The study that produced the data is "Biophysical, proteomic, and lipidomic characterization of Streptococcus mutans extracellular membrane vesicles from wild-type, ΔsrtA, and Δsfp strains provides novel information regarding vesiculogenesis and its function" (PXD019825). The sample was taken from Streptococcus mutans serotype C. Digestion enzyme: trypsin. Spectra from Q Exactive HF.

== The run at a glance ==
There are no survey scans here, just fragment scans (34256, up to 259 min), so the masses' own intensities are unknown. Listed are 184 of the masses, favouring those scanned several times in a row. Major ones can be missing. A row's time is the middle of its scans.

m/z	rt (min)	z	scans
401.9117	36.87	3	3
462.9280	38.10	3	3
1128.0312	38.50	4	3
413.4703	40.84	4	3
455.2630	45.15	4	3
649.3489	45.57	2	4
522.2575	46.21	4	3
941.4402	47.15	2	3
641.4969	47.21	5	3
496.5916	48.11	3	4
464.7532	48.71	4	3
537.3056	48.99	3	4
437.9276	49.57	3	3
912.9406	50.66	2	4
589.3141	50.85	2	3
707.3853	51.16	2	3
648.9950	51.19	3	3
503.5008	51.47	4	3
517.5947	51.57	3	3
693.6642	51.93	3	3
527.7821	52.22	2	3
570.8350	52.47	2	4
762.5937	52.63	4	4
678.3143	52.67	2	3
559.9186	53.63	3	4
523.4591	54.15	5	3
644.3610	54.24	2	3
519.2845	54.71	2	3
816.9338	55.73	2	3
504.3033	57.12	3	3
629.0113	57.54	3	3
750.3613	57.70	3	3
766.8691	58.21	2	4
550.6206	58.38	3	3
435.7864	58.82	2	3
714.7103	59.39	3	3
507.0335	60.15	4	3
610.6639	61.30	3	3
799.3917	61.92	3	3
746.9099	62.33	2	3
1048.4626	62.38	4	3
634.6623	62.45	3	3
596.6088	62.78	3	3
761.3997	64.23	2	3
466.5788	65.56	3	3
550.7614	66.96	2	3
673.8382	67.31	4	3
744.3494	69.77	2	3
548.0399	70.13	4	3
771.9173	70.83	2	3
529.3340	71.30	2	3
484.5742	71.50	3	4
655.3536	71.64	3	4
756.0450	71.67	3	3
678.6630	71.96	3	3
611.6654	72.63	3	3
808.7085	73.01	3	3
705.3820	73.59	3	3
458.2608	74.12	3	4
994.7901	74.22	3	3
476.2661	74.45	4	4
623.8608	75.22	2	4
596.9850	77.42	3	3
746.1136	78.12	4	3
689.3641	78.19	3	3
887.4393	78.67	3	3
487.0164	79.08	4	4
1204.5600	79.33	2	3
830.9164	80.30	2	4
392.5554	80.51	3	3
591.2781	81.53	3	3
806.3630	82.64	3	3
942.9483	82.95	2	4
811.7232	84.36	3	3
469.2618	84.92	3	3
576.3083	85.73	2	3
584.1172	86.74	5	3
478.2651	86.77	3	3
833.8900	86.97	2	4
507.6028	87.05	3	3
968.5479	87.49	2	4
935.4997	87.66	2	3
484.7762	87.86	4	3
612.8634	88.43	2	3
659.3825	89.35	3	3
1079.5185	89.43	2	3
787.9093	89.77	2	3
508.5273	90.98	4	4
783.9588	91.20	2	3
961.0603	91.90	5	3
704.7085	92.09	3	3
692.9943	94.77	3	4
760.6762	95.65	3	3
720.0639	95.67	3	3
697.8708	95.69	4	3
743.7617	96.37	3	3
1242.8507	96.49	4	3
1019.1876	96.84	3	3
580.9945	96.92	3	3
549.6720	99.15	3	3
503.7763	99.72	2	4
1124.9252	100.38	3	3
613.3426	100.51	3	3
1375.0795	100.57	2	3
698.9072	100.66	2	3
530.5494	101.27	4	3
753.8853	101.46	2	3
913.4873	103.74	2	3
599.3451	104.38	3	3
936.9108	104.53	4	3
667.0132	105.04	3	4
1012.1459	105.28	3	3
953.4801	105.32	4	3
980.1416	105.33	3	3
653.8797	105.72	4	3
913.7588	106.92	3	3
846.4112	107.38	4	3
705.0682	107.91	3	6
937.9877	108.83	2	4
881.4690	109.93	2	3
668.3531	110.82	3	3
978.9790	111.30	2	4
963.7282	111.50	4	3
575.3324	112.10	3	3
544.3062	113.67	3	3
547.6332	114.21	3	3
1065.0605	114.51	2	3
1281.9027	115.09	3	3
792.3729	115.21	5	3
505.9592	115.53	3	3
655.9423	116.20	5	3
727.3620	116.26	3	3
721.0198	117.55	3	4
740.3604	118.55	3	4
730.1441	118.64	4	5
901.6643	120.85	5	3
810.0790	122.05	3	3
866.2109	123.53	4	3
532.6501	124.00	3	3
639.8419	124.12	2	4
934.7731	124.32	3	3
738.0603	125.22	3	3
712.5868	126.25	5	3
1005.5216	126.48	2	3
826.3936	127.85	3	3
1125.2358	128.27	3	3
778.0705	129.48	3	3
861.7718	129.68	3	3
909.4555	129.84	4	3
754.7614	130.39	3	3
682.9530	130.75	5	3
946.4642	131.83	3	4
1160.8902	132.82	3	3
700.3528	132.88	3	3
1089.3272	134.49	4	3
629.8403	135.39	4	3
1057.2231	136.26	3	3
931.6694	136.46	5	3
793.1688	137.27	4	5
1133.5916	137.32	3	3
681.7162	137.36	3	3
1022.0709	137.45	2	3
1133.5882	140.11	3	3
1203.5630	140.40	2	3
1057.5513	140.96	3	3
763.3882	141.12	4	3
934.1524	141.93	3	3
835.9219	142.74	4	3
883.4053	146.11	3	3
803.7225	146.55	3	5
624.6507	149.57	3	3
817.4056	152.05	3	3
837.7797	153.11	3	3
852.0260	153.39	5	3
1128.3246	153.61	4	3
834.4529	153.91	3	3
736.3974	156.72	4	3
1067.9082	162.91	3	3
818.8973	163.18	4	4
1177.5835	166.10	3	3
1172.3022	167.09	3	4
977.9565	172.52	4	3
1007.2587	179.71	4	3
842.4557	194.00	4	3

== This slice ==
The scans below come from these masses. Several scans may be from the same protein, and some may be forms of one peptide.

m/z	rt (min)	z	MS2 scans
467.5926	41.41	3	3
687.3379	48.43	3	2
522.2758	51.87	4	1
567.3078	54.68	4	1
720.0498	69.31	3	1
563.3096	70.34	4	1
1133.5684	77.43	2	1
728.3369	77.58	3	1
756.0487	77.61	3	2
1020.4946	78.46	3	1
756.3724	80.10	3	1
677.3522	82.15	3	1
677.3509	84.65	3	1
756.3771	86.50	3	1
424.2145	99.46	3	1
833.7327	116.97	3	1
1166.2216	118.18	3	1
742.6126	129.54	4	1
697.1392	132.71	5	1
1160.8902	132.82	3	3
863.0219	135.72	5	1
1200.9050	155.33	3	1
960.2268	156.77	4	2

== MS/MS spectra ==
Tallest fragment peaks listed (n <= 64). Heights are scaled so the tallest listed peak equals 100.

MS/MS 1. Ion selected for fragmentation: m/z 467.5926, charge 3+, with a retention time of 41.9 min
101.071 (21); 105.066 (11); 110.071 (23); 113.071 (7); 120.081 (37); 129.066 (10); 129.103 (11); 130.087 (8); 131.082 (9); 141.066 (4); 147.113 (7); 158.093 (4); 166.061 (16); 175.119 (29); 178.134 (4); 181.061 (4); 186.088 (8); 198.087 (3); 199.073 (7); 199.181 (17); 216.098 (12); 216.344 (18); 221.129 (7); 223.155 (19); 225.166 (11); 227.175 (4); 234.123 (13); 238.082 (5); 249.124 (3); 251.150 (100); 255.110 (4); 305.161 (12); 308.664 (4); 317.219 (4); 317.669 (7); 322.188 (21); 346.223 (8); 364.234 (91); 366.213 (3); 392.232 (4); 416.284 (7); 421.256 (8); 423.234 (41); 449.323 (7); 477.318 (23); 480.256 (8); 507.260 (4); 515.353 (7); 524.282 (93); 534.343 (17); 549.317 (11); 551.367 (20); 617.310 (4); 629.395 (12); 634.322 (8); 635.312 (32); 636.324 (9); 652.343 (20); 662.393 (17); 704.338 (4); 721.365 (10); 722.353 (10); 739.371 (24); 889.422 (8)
Assignment: LHLIGQSQTTFR
How sure: 99%
Alternative assignments: none found
From: Septation ring formation regulator EzrA (ezrA, Q8DTQ3)
Assignments: y1 = 175.12 | y2 = 322.19 | y3 = 423.23 | y4 = 524.28 | y5 = 652.34 | y6 = 739.37 | b2 = 251.15 | b3 = 364.23 | b4 = 477.32 | b5 = 534.34 | b6 = 662.39 | y1-NH3 = 158.09 | y2-NH3 = 305.16 | y4-NH3 = 507.26 | y5-NH3 = 635.31 | y5-H2O(2+) = 317.67 | y6-H2O = 721.37 | y6-NH3 = 722.35 | b3-H2O = 346.22 | b7-H2O(2+) = 366.21 | a2 = 223.16 | a4 = 449.32 | internal GQ = 186.09 | internal QS-H2O = 198.09 | internal LI-CO = 199.18 | internal QS = 216.10 | internal TF-CO = 221.13 | internal LI = 227.18 | internal TF = 249.12 | internal HLIG = 421.26 | imm. Q = 101.07 | imm. H = 110.07 | imm. F = 120.08

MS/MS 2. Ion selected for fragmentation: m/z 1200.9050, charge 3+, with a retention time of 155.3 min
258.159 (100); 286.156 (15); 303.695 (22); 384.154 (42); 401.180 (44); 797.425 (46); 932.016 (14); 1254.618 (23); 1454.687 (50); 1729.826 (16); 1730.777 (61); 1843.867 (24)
Assignment: WVDLSLNSFSDIENHIFEAEN[+0.9840]LNDTFNFIR
How sure: 40%
Alternative assignments: WVDLSLNSFSDIENHIFEAENLN[+0.9840]DTFNFIR (15%)
These differ only in where the modification sits.
From: Septation ring formation regulator EzrA (ezrA, Q8DTQ3), if the peptide is right
Assignments (best match): y6 = 797.43 | y10 = 1254.62 | y12 = 1454.69 | y14 = 1730.78 | y15 = 1843.87 | b2 = 286.16 | b3 = 401.18 | a2 = 258.16

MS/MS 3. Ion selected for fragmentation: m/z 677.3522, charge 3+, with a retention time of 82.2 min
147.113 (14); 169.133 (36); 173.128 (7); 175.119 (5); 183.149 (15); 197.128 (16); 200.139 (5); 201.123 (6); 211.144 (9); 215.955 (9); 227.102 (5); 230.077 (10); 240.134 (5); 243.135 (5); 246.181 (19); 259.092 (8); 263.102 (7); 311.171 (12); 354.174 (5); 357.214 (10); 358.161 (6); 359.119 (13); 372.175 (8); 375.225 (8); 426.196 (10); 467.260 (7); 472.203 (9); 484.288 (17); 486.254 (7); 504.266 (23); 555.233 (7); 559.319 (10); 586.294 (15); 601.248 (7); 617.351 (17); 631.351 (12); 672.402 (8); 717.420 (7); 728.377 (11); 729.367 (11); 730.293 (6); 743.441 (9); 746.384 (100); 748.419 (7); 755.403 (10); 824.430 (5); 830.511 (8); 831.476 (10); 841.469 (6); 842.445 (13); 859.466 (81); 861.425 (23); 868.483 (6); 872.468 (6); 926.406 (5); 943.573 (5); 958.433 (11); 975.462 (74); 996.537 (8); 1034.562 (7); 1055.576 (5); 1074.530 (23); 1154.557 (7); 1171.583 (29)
Assignment: KQNLFDLPVNDEIEEVK
How sure: 98%
Alternative assignments: none found
From: Septation ring formation regulator EzrA (ezrA, Q8DTQ3)
Assignments: y1 = 147.11 | y2 = 246.18 | y3 = 375.23 | y4 = 504.27 | y5 = 617.35 | y7 = 861.43 | y8 = 975.46 | y9 = 1074.53 | y10 = 1171.58 | y10(2+) = 586.29 | b4 = 484.29 | b5 = 631.35 | b6 = 746.38 | b7 = 859.47 | y3-H2O = 357.21 | y4-H2O = 486.25 | y8-NH3 = 958.43 | y10-NH3 = 1154.56 | b2-NH3 = 240.13 | b3-NH3 = 354.17 | b4-NH3 = 467.26 | b6-H2O = 728.38 | b7-NH3 = 842.45 | a7 = 831.48 | internal PV-CO = 169.13 | internal LP-CO = 183.15 | internal PV = 197.13 | internal LP = 211.14 | internal ND = 230.08 | internal EI = 243.14 | internal EE = 259.09 | internal FD = 263.10 | internal PVN = 311.17 | internal DEI = 358.16 | internal NDE = 359.12 | internal EIE = 372.18 | internal PVND = 426.20 | internal NDEI = 472.20

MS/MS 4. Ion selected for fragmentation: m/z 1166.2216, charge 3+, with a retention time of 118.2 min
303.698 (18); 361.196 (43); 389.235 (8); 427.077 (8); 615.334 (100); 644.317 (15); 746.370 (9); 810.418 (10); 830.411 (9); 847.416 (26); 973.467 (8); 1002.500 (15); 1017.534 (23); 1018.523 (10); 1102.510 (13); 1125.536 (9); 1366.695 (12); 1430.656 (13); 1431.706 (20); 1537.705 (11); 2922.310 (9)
Assignment: VLHALEM[+15.9949]YESLQASIEEGDSNFGITMPEIEK
How sure: 90%
Alternative assignments: none found
From: Septation ring formation regulator EzrA (ezrA, Q8DTQ3)
Assignments: y3 = 389.24 | y5 = 615.33 | y6 = 746.37 | y7 = 847.42 | y9 = 1017.53 | y14 = 1537.71 | b7 = 810.42 | b8 = 973.47 | b9 = 1102.51 | b12-CH4SO = 1366.70

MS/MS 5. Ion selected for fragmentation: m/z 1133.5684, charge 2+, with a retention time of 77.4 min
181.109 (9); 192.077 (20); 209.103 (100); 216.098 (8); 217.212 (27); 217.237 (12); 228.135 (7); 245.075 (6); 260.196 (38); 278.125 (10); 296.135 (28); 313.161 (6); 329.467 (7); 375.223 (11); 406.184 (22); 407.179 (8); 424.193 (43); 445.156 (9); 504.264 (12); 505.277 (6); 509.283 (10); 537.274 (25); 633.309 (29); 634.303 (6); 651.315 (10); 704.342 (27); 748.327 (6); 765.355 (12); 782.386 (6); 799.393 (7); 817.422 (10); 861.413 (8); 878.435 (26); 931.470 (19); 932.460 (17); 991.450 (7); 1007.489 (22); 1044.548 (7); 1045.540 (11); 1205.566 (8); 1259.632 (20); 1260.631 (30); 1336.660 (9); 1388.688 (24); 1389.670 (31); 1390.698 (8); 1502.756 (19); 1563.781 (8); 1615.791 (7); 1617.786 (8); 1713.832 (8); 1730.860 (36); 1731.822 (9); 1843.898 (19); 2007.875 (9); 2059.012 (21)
Assignment: AHSQINNIESQLNLAEEDIK
How sure: 99%
Alternative assignments: none found
From: Septation ring formation regulator EzrA (ezrA, Q8DTQ3)
Assignments: y2 = 260.20 | y3 = 375.22 | y4 = 504.26 | y5 = 633.31 | y6 = 704.34 | y7 = 817.42 | y8 = 931.47 | y9 = 1044.55 | y11 = 1259.63 | y12 = 1388.69 | y14 = 1615.79 | b2 = 209.10 | b3 = 296.14 | b4 = 424.19 | b5 = 537.27 | b6 = 651.32 | b7 = 765.36 | b8 = 878.44 | b9 = 1007.49 | y14-H2O(2+) = 799.39 | b3-H2O = 278.13 | b4-H2O = 406.18 | b6-NH3 = 634.30 | b7-NH3 = 748.33 | b8-NH3 = 861.41 | b11-NH3 = 1205.57 | a2 = 181.11 | a5 = 509.28 | internal SQ = 216.10 | internal IN = 228.14 | internal ED = 245.08 | internal AEED = 445.16 | y11 13C = 1260.63

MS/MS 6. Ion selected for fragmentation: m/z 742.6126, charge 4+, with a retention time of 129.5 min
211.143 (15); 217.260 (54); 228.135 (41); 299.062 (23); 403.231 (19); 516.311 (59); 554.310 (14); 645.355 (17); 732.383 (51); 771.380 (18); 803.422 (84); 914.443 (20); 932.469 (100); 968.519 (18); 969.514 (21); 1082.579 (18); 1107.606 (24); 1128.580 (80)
Assignment: NIEAEFSQFVTLNSSGDPVEASEILDR
How sure: 90%
Alternative assignments: none found
From: Septation ring formation regulator EzrA (ezrA, Q8DTQ3)
Assignments: y3 = 403.23 | y4 = 516.31 | y5 = 645.36 | y6 = 732.38 | y7 = 803.42 | y8 = 932.47 | y10 = 1128.58 | b2 = 228.14 | y8-H2O = 914.44

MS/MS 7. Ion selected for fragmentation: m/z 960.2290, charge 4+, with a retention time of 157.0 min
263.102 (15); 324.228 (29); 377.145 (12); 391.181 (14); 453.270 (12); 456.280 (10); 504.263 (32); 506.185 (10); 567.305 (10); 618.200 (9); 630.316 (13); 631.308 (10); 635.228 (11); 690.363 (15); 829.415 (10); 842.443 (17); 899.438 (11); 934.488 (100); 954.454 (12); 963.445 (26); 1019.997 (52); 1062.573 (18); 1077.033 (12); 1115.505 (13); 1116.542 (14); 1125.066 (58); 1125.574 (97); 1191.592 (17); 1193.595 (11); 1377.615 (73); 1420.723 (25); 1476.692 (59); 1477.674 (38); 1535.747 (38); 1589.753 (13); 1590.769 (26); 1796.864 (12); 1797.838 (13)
Assignment: DFNEEIASVEKDVLPIIENFDTQEKPFSVLEDK
How sure: 99%
Alternative assignments: none found
From: Septation ring formation regulator EzrA (ezrA, Q8DTQ3)
Assignments: y3 = 391.18 | y4 = 504.26 | y6 = 690.36 | y8 = 934.49 | y9 = 1062.57 | y12 = 1420.72 | y13 = 1535.75 | y15 = 1796.86 | y16(2+) = 963.45 | y17(2+) = 1020.00 | y19(2+) = 1125.07 | b2 = 263.10 | b3 = 377.15 | b4 = 506.19 | b5 = 635.23 | b12 = 1377.62 | b13 = 1476.69 | b14 = 1589.75 | y16-H2O(2+) = 954.45 | y19-NH3(2+) = 1116.54 | b5-NH3 = 618.20 | internal LPI = 324.23 | internal PIIE = 453.27 | internal KDVL = 456.28 | y19(2+) 13C = 1125.57

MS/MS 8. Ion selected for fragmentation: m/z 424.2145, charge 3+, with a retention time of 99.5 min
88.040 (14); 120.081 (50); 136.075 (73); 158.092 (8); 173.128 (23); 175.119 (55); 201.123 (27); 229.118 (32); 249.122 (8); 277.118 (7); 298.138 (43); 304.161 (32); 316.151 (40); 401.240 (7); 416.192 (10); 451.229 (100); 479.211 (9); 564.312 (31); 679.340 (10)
Assignment: IDSLYDIFER
How sure: 99%
Alternative assignments: none found
From: Septation ring formation regulator EzrA (ezrA, Q8DTQ3)
Assignments: y1 = 175.12 | y2 = 304.16 | y3 = 451.23 | y4 = 564.31 | y5 = 679.34 | b2 = 229.12 | b3 = 316.15 | y1-NH3 = 158.09 | b3-H2O = 298.14 | a2 = 201.12 | internal FE-CO = 249.12 | internal FE = 277.12 | internal DSLY = 479.21 | imm. D = 88.04 | imm. F = 120.08 | imm. Y = 136.08

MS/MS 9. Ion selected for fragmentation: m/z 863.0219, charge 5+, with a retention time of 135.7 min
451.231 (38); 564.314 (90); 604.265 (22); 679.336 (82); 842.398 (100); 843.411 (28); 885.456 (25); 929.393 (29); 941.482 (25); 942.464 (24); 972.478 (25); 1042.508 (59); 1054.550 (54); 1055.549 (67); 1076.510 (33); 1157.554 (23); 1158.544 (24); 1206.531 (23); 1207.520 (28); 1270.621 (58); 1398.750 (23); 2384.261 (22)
Compared with scan 8, the neutral mass is about 3040.45 Da heavier. Recurring here: that scan's y3, y4 and y5.
Assignment: EAIGNNSNELVSLDLDKAESENEAIQEKIDSLYDIFER
How sure: 90%
Alternative assignments: none found
From: Septation ring formation regulator EzrA (ezrA, Q8DTQ3)
Assignments: y3 = 451.23 | y4 = 564.31 | y5 = 679.34 | y6 = 842.40 | y8 = 1042.51 | y9 = 1157.55 | y10 = 1270.62 | y11 = 1398.75 | b9 = 929.39 | b18(2+) = 942.46

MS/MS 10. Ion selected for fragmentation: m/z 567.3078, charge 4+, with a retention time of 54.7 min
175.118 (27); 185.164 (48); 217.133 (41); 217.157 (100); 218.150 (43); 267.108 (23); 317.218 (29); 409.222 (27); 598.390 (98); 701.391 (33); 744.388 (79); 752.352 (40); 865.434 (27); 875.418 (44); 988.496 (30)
Assignment: AEEHTIALGQM[+15.9949]TEKIPAIVAK
How sure: 90%
Alternative assignments: none found
From: Septation ring formation regulator EzrA (ezrA, Q8DTQ3)
Assignments: y2 = 218.15 | y3 = 317.22 | y6 = 598.39 | y13(2+) = 701.39 | b7 = 752.35 | b8 = 865.43

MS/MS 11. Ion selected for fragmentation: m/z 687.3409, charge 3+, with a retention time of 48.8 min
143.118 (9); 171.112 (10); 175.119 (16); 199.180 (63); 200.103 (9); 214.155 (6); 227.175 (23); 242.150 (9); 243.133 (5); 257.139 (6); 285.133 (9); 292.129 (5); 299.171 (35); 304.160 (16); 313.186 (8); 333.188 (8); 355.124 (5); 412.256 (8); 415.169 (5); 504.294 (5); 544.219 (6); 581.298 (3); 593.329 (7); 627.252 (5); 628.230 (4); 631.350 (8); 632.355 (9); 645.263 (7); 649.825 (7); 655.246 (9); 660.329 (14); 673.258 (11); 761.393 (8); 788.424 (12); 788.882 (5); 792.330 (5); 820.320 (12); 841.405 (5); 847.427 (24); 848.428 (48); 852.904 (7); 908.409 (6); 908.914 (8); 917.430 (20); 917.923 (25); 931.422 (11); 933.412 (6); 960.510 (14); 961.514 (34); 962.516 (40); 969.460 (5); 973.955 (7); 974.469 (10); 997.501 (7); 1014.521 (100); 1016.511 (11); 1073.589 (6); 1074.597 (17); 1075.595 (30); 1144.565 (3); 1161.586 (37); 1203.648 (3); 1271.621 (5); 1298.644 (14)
Assignment: LLEENYHFPEKNIEER
How sure: 99%
Alternative assignments: none found
From: Septation ring formation regulator EzrA (ezrA, Q8DTQ3)
Assignments: y1 = 175.12 | y2 = 304.16 | y5 = 660.33 | y6 = 788.42 | y8 = 1014.52 | y9 = 1161.59 | y9(2+) = 581.30 | y10 = 1298.64 | y10(2+) = 649.83 | y13(2+) = 852.90 | y14(2+) = 917.43 | y15(2+) = 973.96 | b2 = 227.18 | y8-NH3 = 997.50 | y9-NH3 = 1144.57 | y14-H2O(2+) = 908.41 | y14-NH3(2+) = 908.91 | a2 = 199.18 | internal LE = 243.13 | internal HF-CO = 257.14 | internal HF = 285.13 | internal NYH = 415.17
Looks chimeric with: VAQLISEQGISAR (2+, m/z 686.38): b2 = 171.11 | b3 = 299.17 | y3 = 333.19 | b4 = 412.26 | y6 = 631.35 | y8 = 847.43 | y9 = 960.51 | y10 = 1073.59

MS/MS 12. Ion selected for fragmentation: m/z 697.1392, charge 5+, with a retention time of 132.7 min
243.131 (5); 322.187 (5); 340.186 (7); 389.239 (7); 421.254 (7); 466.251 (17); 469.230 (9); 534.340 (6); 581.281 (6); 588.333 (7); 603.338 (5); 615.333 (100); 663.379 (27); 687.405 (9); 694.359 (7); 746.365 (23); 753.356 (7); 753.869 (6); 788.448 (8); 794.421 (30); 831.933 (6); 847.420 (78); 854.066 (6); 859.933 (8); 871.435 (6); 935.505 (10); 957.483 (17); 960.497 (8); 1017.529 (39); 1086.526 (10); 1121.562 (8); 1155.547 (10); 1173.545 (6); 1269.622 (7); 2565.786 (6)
Assignment: VLHALEMYESLQASIEEGDSNFGITMPEIEK selected as M+1
How sure: 85%
Alternative assignments: none found
From: Septation ring formation regulator EzrA (ezrA, Q8DTQ3)
Assignments: y3 = 389.24 | y5 = 615.33 | y6 = 746.37 | y7 = 847.42 | y8 = 960.50 | y9 = 1017.53 | b4 = 421.25 | b5 = 534.34 | b6 = 663.38 | b7 = 794.42 | b8 = 957.48 | b9 = 1086.53 | b10 = 1173.55 | b10-H2O = 1155.55 | internal LE = 243.13 | internal LHA = 322.19 | internal PEI = 340.19 | internal PEIE = 469.23

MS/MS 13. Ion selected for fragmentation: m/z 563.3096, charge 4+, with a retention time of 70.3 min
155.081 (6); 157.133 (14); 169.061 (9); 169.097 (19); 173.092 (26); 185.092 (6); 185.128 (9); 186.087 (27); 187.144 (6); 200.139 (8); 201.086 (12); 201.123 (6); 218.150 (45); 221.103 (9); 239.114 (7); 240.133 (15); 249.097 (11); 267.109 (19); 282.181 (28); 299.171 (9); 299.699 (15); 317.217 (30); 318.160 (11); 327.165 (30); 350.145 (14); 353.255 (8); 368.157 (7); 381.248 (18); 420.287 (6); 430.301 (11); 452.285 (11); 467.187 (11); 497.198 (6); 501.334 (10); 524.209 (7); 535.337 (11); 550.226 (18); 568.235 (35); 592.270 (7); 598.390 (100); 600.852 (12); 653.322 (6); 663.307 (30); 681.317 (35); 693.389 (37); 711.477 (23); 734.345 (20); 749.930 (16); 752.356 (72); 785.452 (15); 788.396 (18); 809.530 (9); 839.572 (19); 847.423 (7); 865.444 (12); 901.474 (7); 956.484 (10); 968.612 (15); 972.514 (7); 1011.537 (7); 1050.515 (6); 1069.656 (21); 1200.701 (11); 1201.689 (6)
Compared with scan 10, this peptide measures about 15.99 Da lighter. Recurring here: scan 10's b7, b8, y2, y3 and y6. Shifted by that mass, divided by the ion's charge: scan 10's y13(2+) to 693.39.
Assignment: AEEHTIALGQMTEKIPAIVAK
How sure: 99%
Alternative assignments: none found
From: Septation ring formation regulator EzrA (ezrA, Q8DTQ3)
Assignments: y2 = 218.15 | y3 = 317.22 | y4 = 430.30 | y5 = 501.33 | y6 = 598.39 | y6(2+) = 299.70 | y7 = 711.48 | y8 = 839.57 | y8(2+) = 420.29 | y9 = 968.61 | y10 = 1069.66 | y10(2+) = 535.34 | y11 = 1200.70 | y11(2+) = 600.85 | y13(2+) = 693.39 | y14(2+) = 749.93 | y15(2+) = 785.45 | b2 = 201.09 | b4 = 467.19 | b5 = 568.24 | b6 = 681.32 | b7 = 752.36 | b8 = 865.44 | b10 = 1050.52 | y2-H2O = 200.14 | y2-NH3 = 201.12 | b5-H2O = 550.23 | b6-H2O = 663.31 | b7-H2O = 734.35 | b8-H2O = 847.42 | a2 = 173.09 | a6 = 653.32 | internal IA-CO = 157.13 | internal PA = 169.10 | internal IA = 185.13 | internal GQ = 186.09 | internal HT-H2O = 221.10 | internal HT = 239.11 | internal EH-H2O = 249.10 | internal EH = 267.11 | internal IPA = 282.18 | internal LGQ = 299.17 | internal EHT-H2O = 350.15 | internal EHT = 368.16 | internal PAIV = 381.25 | internal PAIVA = 452.29 | internal EEHT = 497.20

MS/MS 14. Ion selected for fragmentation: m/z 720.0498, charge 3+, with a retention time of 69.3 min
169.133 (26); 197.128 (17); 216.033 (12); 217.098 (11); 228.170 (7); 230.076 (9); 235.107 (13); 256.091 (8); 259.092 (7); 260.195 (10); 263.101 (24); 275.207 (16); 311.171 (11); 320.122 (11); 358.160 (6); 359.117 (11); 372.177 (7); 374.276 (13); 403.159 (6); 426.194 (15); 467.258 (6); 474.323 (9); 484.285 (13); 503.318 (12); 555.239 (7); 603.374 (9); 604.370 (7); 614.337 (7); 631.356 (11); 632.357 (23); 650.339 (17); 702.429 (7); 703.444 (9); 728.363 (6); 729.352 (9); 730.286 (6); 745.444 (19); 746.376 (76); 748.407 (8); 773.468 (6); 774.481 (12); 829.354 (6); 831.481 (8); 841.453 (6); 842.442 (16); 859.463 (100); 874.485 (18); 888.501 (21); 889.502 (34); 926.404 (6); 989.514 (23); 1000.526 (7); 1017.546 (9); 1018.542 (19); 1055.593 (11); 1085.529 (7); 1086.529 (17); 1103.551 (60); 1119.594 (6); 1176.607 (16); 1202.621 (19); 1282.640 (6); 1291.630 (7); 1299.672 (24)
Against scan 3, this peptide measures about 128.09 Da heavier. Recurring here: that scan's b4, b5, b6 and b7. Moved by the same mass: that scan's y1 to 275.21 (y2 here), y2 to 374.28 (y3 here), y3 to 503.32 (y4 here), y4 to 632.36 (y5 here), y5 to 745.44 (y6 here).
Assignment: KQNLFDLPVNDEIEEVKK
How sure: 99%
Alternative assignments: none found
From: Septation ring formation regulator EzrA (ezrA, Q8DTQ3)
Assignments: y2 = 275.21 | y3 = 374.28 | y4 = 503.32 | y5 = 632.36 | y6 = 745.44 | y7 = 874.49 | y8 = 989.51 | y9 = 1103.55 | y10 = 1202.62 | y11 = 1299.67 | y11(2+) = 650.34 | b4 = 484.29 | b5 = 631.36 | b6 = 746.38 | b7 = 859.46 | b9 = 1055.59 | y9-H2O = 1085.53 | y9-NH3 = 1086.53 | y11-NH3 = 1282.64 | b4-NH3 = 467.26 | b6-H2O = 728.36 | b6-NH3 = 729.35 | b7-H2O = 841.45 | b7-NH3 = 842.44 | internal PV-CO = 169.13 | internal PV = 197.13 | internal VK = 228.17 | internal ND = 230.08 | internal FD-CO = 235.11 | internal EE = 259.09 | internal FD = 263.10 | internal PVN = 311.17 | internal DEI = 358.16 | internal NDE = 359.12 | internal EIE = 372.18 | internal PVND = 426.19 | internal PVNDE = 555.24

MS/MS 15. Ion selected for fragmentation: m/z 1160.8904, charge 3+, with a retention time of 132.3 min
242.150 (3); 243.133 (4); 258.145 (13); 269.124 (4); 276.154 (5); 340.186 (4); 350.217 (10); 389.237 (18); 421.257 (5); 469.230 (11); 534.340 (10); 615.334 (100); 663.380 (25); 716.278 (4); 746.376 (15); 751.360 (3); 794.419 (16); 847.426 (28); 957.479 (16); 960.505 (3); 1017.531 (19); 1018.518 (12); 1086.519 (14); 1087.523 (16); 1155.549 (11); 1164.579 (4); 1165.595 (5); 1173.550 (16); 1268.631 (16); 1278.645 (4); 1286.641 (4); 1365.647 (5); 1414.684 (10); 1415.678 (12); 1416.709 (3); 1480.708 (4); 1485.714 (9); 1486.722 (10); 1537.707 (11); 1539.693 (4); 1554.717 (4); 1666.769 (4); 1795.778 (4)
Compared with scan 4, this peptide measures about 15.99 Da lighter. Shared peaks include scan 4's y3, y5, y6, y7, y9 and y14. Shifted by that mass: scan 4's b7 to 794.42, b8 to 957.48, b9 to 1086.52.
Assignment: VLHALEMYESLQASIEEGDSNFGITMPEIEK
How sure: 99%
Alternative assignments: none found
From: Septation ring formation regulator EzrA (ezrA, Q8DTQ3)
Assignments: y2 = 276.15 | y3 = 389.24 | y5 = 615.33 | y6 = 746.38 | y7 = 847.43 | y8 = 960.51 | y9 = 1017.53 | y10 = 1164.58 | y11 = 1278.65 | y12 = 1365.65 | y13 = 1480.71 | y14 = 1537.71 | y15 = 1666.77 | y16 = 1795.78 | b3 = 350.22 | b4 = 421.26 | b5 = 534.34 | b6 = 663.38 | b7 = 794.42 | b8 = 957.48 | b9 = 1086.52 | b10 = 1173.55 | b11 = 1286.64 | b12 = 1414.68 | b13 = 1485.71 | y2-H2O = 258.15 | b10-H2O = 1155.55 | b11-H2O = 1268.63 | internal LQ = 242.15 | internal LE = 243.13 | internal PEI = 340.19 | internal PEIE = 469.23 | b9 13C = 1087.52 | b12 13C = 1415.68 | b13 13C = 1486.72

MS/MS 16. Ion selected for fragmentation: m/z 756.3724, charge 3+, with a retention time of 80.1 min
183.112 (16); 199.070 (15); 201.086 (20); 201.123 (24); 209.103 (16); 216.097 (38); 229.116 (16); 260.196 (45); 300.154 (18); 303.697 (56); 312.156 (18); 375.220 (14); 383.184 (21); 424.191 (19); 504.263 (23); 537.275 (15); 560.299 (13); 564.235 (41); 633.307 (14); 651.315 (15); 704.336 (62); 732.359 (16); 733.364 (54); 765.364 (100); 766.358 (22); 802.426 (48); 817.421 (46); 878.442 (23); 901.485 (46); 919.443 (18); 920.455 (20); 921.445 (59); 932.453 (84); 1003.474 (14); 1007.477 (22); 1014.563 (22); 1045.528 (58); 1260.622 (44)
Relative to scan 5, the neutral mass is about 0.97 Da heavier. Recurring here: scan 5's b8, b9, y2, y3, y4, y5, y6 and y7. Moved by the same mass: that scan's y8 to 932.45, y9 to 1045.53, y11 to 1260.62.
Assignment: AHSQINNIESQLN[+0.9840]LAEEDIK
How sure: 99%
Alternative assignments: none found
From: Septation ring formation regulator EzrA (ezrA, Q8DTQ3)
Assignments: y2 = 260.20 | y3 = 375.22 | y4 = 504.26 | y5 = 633.31 | y6 = 704.34 | y7 = 817.42 | y8 = 932.45 | y9 = 1045.53 | y11 = 1260.62 | b2 = 209.10 | b4 = 424.19 | b5 = 537.28 | b6 = 651.32 | b7 = 765.36 | b7(2+) = 383.18 | b8 = 878.44 | b9 = 1007.48 | internal AE = 201.09 | internal LN[+0.9840]-CO = 201.12 | internal SQ = 216.10 | internal LN[+0.9840] = 229.12 | internal N[+0.9840]LA = 300.15

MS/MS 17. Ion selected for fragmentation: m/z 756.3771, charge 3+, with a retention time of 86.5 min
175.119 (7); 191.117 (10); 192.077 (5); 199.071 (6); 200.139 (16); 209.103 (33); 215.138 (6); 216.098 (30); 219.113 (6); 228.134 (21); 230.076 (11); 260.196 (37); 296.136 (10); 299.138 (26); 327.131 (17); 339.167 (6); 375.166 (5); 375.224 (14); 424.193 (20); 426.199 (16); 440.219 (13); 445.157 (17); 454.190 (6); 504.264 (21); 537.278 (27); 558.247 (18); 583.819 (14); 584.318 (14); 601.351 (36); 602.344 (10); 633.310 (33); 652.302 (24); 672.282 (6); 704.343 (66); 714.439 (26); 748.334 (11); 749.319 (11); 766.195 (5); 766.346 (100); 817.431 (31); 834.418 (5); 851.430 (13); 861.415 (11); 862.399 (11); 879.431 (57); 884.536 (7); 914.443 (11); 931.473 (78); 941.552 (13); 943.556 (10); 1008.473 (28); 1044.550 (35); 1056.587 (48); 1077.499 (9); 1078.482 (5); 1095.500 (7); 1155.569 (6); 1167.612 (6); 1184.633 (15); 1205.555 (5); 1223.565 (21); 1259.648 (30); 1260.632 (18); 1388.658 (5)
The same precursor as scan 16, but 6 min later. A modification may sit on another residue here, which would move the fragments between the two sites. Shared peaks include that scan's b4, b5, y2, y3, y4, y5, y6 and y7.
Assignment: AHSQIN[+0.9840]NIESQLNLAEEDIK
How sure: 95%
Alternative assignments: none found
From: Septation ring formation regulator EzrA (ezrA, Q8DTQ3)
Assignments: y2 = 260.20 | y3 = 375.22 | y4 = 504.26 | y5 = 633.31 | y6 = 704.34 | y7 = 817.43 | y8 = 931.47 | y9 = 1044.55 | y11 = 1259.65 | b2 = 209.10 | b3 = 296.14 | b4 = 424.19 | b5 = 537.28 | b6 = 652.30 | b7 = 766.35 | b8 = 879.43 | b8(2+) = 440.22 | b9 = 1008.47 | b10 = 1095.50 | b11 = 1223.57 | y8-NH3 = 914.44 | b7-H2O = 748.33 | b7-NH3 = 749.32 | b7-NH3(2+) = 375.17 | b8-H2O = 861.42 | b8-NH3 = 862.40 | b10-H2O = 1077.50 | b10-NH3 = 1078.48 | b11-H2O = 1205.56 | a8 = 851.43 | internal NI-CO = 200.14 | internal SQ = 216.10 | internal NI = 228.13 | internal N[+0.9840]N = 230.08 | internal AEED = 445.16

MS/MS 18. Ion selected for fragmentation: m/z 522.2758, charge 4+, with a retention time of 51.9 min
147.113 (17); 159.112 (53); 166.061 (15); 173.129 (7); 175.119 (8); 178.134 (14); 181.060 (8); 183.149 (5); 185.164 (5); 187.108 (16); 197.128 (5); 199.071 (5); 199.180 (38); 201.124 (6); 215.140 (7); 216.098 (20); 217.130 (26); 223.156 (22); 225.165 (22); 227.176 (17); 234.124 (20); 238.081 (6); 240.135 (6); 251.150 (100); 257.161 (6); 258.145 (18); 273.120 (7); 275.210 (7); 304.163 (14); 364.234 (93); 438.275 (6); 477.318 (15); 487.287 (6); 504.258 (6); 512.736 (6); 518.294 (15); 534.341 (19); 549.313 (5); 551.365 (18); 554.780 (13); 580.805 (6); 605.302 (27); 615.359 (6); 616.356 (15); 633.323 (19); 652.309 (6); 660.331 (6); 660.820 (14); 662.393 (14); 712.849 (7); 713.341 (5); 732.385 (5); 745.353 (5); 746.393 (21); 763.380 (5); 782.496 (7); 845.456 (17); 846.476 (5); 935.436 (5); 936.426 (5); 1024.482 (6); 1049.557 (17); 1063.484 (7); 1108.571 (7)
Compared with scan 1, the neutral mass is about 685.32 Da heavier. Shared peaks include that scan's b2, b3, b4, b5 and b6.
Assignment: LHLIGQSQTTFREWNQK
How sure: 99%
Alternative assignments: none found
From: Septation ring formation regulator EzrA (ezrA, Q8DTQ3)
Assignments: y1 = 147.11 | y7(2+) = 504.26 | y8(2+) = 554.78 | y9(2+) = 605.30 | y11(2+) = 712.85 | b2 = 251.15 | b3 = 364.23 | b4 = 477.32 | b5 = 534.34 | b6 = 662.39 | y2-H2O = 257.16 | y2-NH3 = 258.15 | y10-H2O(2+) = 660.33 | y10-NH3(2+) = 660.82 | a2 = 223.16 | internal LI-CO = 199.18 | internal QS = 216.10 | internal LI = 227.18 | internal GQS = 273.12

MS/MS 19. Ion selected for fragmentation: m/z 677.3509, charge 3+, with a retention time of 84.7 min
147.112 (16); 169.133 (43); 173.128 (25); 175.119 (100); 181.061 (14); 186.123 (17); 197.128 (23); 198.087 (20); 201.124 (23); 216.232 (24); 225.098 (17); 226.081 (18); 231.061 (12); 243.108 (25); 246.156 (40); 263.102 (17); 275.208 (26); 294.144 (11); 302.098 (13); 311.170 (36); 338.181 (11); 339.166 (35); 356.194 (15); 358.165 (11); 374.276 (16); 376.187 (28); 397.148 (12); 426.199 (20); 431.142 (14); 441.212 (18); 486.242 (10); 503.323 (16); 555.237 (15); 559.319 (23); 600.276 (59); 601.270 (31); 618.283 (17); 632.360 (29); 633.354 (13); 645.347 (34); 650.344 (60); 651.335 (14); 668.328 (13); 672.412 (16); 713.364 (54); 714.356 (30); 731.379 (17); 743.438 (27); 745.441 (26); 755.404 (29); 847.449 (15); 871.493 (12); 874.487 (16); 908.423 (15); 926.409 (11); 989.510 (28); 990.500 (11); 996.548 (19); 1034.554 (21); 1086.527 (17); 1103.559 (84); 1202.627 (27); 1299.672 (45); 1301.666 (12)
Against scan 14, this peptide measures about 128.10 Da lighter. The peaks in common include scan 14's y5, y6, y7, y8, y9, y10, y11 and y11(2+). Shifted by that mass: scan 14's b4 to 356.19 (b3 here), b6 to 618.28 (b5 here), b7 to 731.38 (b6 here).
Assignment: QNLFDLPVNDEIEEVKK
How sure: 99%
Alternative assignments: none found
From: Septation ring formation regulator EzrA (ezrA, Q8DTQ3)
Assignments: y1 = 147.11 | y2 = 275.21 | y3 = 374.28 | y4 = 503.32 | y5 = 632.36 | y6 = 745.44 | y7 = 874.49 | y8 = 989.51 | y9 = 1103.56 | y10 = 1202.63 | y11 = 1299.67 | y11(2+) = 650.34 | b2 = 243.11 | b3 = 356.19 | b5 = 618.28 | b6 = 731.38 | y9-NH3 = 1086.53 | y13-H2O(2+) = 755.40 | b2-H2O = 225.10 | b2-NH3 = 226.08 | b3-H2O = 338.18 | b3-NH3 = 339.17 | b4-NH3 = 486.24 | b5-H2O = 600.28 | b5-NH3 = 601.27 | b6-H2O = 713.36 | b6-NH3 = 714.36 | internal PV-CO = 169.13 | internal PV = 197.13 | internal FD = 263.10 | internal PVN = 311.17 | internal LFD = 376.19 | internal PVND = 426.20 | internal PVNDE = 555.24 | internal PVNDEI = 668.33

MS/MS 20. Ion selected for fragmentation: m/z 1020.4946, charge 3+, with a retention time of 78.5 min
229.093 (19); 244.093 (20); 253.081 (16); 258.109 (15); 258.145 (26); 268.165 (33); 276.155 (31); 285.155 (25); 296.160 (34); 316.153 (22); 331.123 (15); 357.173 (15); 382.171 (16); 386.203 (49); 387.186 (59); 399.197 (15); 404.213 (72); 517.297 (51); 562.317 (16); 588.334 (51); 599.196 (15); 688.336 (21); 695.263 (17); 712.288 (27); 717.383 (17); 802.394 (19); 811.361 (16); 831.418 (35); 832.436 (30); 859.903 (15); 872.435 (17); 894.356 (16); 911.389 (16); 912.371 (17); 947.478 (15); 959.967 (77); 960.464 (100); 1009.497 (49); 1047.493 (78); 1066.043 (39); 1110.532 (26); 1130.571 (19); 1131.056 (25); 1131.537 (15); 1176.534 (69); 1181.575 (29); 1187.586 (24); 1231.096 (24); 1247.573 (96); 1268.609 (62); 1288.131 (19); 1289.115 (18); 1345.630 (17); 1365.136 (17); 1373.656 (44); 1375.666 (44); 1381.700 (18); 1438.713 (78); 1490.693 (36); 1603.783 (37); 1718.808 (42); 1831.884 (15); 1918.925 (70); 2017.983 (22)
Assignment: EAIGNNSNELVSLDLDKAESENEAIQEK
How sure: 99%
Alternative assignments: none found
From: Septation ring formation regulator EzrA (ezrA, Q8DTQ3)
Assignments: y2 = 276.16 | y3 = 404.21 | y4 = 517.30 | y5 = 588.33 | y6 = 717.38 | y7 = 831.42 | y8 = 960.46 | y9 = 1047.49 | y10 = 1176.53 | y11 = 1247.57 | y12 = 1375.67 | y12(2+) = 688.34 | y13 = 1490.69 | y14 = 1603.78 | y14(2+) = 802.39 | y15 = 1718.81 | y15(2+) = 859.90 | y16 = 1831.88 | y17 = 1918.93 | y17(2+) = 959.97 | y18 = 2017.98 | y18(2+) = 1009.50 | y19(2+) = 1066.04 | y20(2+) = 1130.57 | y21(2+) = 1187.59 | y22(2+) = 1231.10 | y23(2+) = 1288.13 | y25(2+) = 1373.66 | y2-H2O = 258.15 | y3-H2O = 386.20 | y3-NH3 = 387.19 | y25-NH3(2+) = 1365.14 | b3-H2O = 296.16 | b9-H2O = 911.39 | b9-NH3 = 912.37 | internal NN = 229.09 | internal NE = 244.09 | internal QE = 258.11 | internal IGN = 285.16 | internal SNE = 331.12 | internal NEL = 357.17 | internal IGNN = 399.20

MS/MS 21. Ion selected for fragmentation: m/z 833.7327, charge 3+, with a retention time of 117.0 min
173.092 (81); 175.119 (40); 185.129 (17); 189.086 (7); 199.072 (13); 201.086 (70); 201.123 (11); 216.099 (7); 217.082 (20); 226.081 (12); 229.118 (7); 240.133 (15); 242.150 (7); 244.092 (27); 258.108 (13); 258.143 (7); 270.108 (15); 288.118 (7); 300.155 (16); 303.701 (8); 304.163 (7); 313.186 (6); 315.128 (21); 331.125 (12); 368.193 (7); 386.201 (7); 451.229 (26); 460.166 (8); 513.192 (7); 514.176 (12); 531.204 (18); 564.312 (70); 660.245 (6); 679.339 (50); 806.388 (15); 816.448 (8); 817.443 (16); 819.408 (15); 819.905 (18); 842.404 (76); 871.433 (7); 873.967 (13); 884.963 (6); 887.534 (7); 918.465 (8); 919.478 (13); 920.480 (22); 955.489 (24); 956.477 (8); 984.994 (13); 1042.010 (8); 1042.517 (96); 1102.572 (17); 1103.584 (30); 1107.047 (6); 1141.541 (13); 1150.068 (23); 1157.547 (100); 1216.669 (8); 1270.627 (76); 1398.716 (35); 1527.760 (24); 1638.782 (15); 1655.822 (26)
Against scan 8, the neutral mass is about 1228.55 Da heavier. Shared peaks include scan 8's y1, y2, y3, y4 and y5.
Assignment: AESENEAIQEKIDSLYDIFER
How sure: 99%
Alternative assignments: none found
From: Septation ring formation regulator EzrA (ezrA, Q8DTQ3)
Assignments: y1 = 175.12 | y2 = 304.16 | y3 = 451.23 | y4 = 564.31 | y5 = 679.34 | y6 = 842.40 | y7 = 955.49 | y8 = 1042.52 | y9 = 1157.55 | y10 = 1270.63 | y11 = 1398.72 | y12 = 1527.76 | y13 = 1655.82 | y14(2+) = 884.96 | y15(2+) = 920.48 | y16(2+) = 984.99 | y17(2+) = 1042.01 | b2 = 201.09 | b3 = 288.12 | b5 = 531.20 | b6 = 660.25 | y13-NH3 = 1638.78 | y13-H2O(2+) = 819.41 | y13-NH3(2+) = 819.91 | y19-NH3(2+) = 1141.54 | b3-H2O = 270.11 | b5-H2O = 513.19 | b5-NH3 = 514.18 | a2 = 173.09 | internal AI = 185.13 | internal ES-CO = 189.09 | internal ES-H2O = 199.07 | internal SL = 201.12 | internal EN-CO = 216.10 | internal ES = 217.08 | internal EN-H2O = 226.08 | internal ID = 229.12 | internal EK-H2O = 240.13 | internal IQ = 242.15 | internal EN = 244.09 | internal QE = 258.11 | internal EK = 258.14 | internal AIQ = 313.19 | internal NEA = 315.13 | internal SEN = 331.13 | internal QEK-H2O = 368.19 | internal QEK = 386.20 | internal ESEN = 460.17

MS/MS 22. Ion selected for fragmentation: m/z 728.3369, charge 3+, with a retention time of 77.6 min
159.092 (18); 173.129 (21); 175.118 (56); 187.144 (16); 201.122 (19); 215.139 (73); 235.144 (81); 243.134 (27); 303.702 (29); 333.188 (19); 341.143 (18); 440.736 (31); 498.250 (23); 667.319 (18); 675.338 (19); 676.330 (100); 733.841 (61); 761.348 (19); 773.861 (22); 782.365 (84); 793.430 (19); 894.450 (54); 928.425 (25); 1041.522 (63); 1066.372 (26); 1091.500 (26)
Assignment: LEDDFPDQLDDLESGYRR
How sure: 90%
Alternative assignments: none found
From: Septation ring formation regulator EzrA (ezrA, Q8DTQ3)
Assignments: y1 = 175.12 | y7(2+) = 440.74 | y8(2+) = 498.25 | y11(2+) = 676.33 | y12(2+) = 733.84 | y13(2+) = 782.37 | b2 = 243.13 | y11-H2O(2+) = 667.32 | y13-NH3(2+) = 773.86 | a2 = 215.14 | internal PDQ = 341.14

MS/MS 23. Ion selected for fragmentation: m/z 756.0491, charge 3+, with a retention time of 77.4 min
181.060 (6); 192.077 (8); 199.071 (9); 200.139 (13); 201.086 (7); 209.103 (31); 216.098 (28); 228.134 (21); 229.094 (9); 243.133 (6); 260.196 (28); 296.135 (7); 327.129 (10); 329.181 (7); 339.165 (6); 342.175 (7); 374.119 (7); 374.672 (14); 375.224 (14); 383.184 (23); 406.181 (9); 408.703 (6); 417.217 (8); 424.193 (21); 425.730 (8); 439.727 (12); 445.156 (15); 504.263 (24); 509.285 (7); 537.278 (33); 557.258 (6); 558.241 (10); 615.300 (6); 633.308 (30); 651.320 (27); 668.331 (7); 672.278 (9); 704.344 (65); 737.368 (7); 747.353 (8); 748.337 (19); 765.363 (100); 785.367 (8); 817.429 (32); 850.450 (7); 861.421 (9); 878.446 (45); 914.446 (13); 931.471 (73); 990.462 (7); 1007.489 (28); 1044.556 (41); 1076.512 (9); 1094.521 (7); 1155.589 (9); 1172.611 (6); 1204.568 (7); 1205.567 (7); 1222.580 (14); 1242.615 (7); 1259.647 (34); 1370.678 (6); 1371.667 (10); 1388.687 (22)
Same neutral mass as scan 5, at another charge and at about the same time. Shared peaks include that scan's y4, y5, y6, y7, y8, y9, y11 and y12.
Assignment: AHSQINNIESQLNLAEEDIK
How sure: 99%
Alternative assignments: none found
From: Septation ring formation regulator EzrA (ezrA, Q8DTQ3)
Assignments: y2 = 260.20 | y3 = 375.22 | y4 = 504.26 | y5 = 633.31 | y6 = 704.34 | y7 = 817.43 | y8 = 931.47 | y9 = 1044.56 | y10 = 1172.61 | y11 = 1259.65 | y12 = 1388.69 | b2 = 209.10 | b3 = 296.14 | b4 = 424.19 | b5 = 537.28 | b6 = 651.32 | b7 = 765.36 | b7(2+) = 383.18 | b8 = 878.45 | b8(2+) = 439.73 | b9 = 1007.49 | b10 = 1094.52 | b11 = 1222.58 | b12(2+) = 668.33 | y5-H2O = 615.30 | y8-NH3 = 914.45 | y10-NH3 = 1155.59 | y11-NH3 = 1242.62 | y12-H2O = 1370.68 | y12-NH3 = 1371.67 | b4-H2O = 406.18 | b7-H2O = 747.35 | b7-NH3 = 748.34 | b7-NH3(2+) = 374.67 | b8-NH3 = 861.42 | b9-NH3 = 990.46 | b10-H2O = 1076.51 | b11-H2O = 1204.57 | a5 = 509.29 | a7 = 737.37 | a8 = 850.45 | internal IN-CO = 200.14 | internal AE = 201.09 | internal SQ = 216.10 | internal IN = 228.13 | internal NN = 229.09 | internal IE = 243.13 | internal SQI = 329.18 | internal INN = 342.18 | internal EED = 374.12 | internal AEED = 445.16 | b11-H2O 13C = 1205.57

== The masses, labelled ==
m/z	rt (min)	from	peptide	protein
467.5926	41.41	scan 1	LHLIGQSQTTFR	ezrA
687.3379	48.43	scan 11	LLEENYHFPEKNIEER	ezrA
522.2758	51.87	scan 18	LHLIGQSQTTFREWNQK	ezrA
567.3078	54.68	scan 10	AEEHTIALGQM[+15.9949]TEKIPAIVAK	ezrA
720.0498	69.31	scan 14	KQNLFDLPVNDEIEEVKK	ezrA
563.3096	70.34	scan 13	AEEHTIALGQMTEKIPAIVAK	ezrA
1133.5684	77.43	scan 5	AHSQINNIESQLNLAEEDIK	ezrA
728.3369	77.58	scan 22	LEDDFPDQLDDLESGYRR	ezrA
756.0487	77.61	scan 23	AHSQINNIESQLNLAEEDIK	ezrA
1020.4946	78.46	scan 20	EAIGNNSNELVSLDLDKAESENEAIQEK	ezrA
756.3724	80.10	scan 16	AHSQINNIESQLN[+0.9840]LAEEDIK	ezrA
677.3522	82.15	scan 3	KQNLFDLPVNDEIEEVK	ezrA
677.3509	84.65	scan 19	QNLFDLPVNDEIEEVKK	ezrA
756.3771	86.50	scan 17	AHSQIN[+0.9840]NIESQLNLAEEDIK	ezrA
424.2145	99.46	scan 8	IDSLYDIFER	ezrA
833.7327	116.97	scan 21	AESENEAIQEKIDSLYDIFER	ezrA
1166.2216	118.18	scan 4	VLHALEM[+15.9949]YESLQASIEEGDSNFGITMPEIEK	ezrA
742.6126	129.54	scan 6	NIEAEFSQFVTLNSSGDPVEASEILDR	ezrA
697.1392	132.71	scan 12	VLHALEMYESLQASIEEGDSNFGITMPEIEK selected as M+1	ezrA
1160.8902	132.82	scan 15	VLHALEMYESLQASIEEGDSNFGITMPEIEK	ezrA
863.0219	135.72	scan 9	EAIGNNSNELVSLDLDKAESENEAIQEKIDSLYDIFER	ezrA
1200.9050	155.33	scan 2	WVDLSLNSFSDIENHIFEAEN[+0.9840]LNDTFNFIR (only a guess)	ezrA, if the peptide is right
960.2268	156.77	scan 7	DFNEEIASVEKDVLPIIENFDTQEKPFSVLEDK	ezrA

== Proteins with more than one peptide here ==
- Scans 1, 3, 4, 5, 6, 7, 8, 9, 10, 11, 12, 13, 14, 15, 16, 17, 18, 19, 20, 21, 22 and 23: 16 peptides of Septation ring formation regulator EzrA (ezrA, Q8DTQ3). These scans cover residues 41-75, 106-125, 145-175, 179-260, 266-303 and 355-387 of its 574 residues. Scan 2 may belong here too.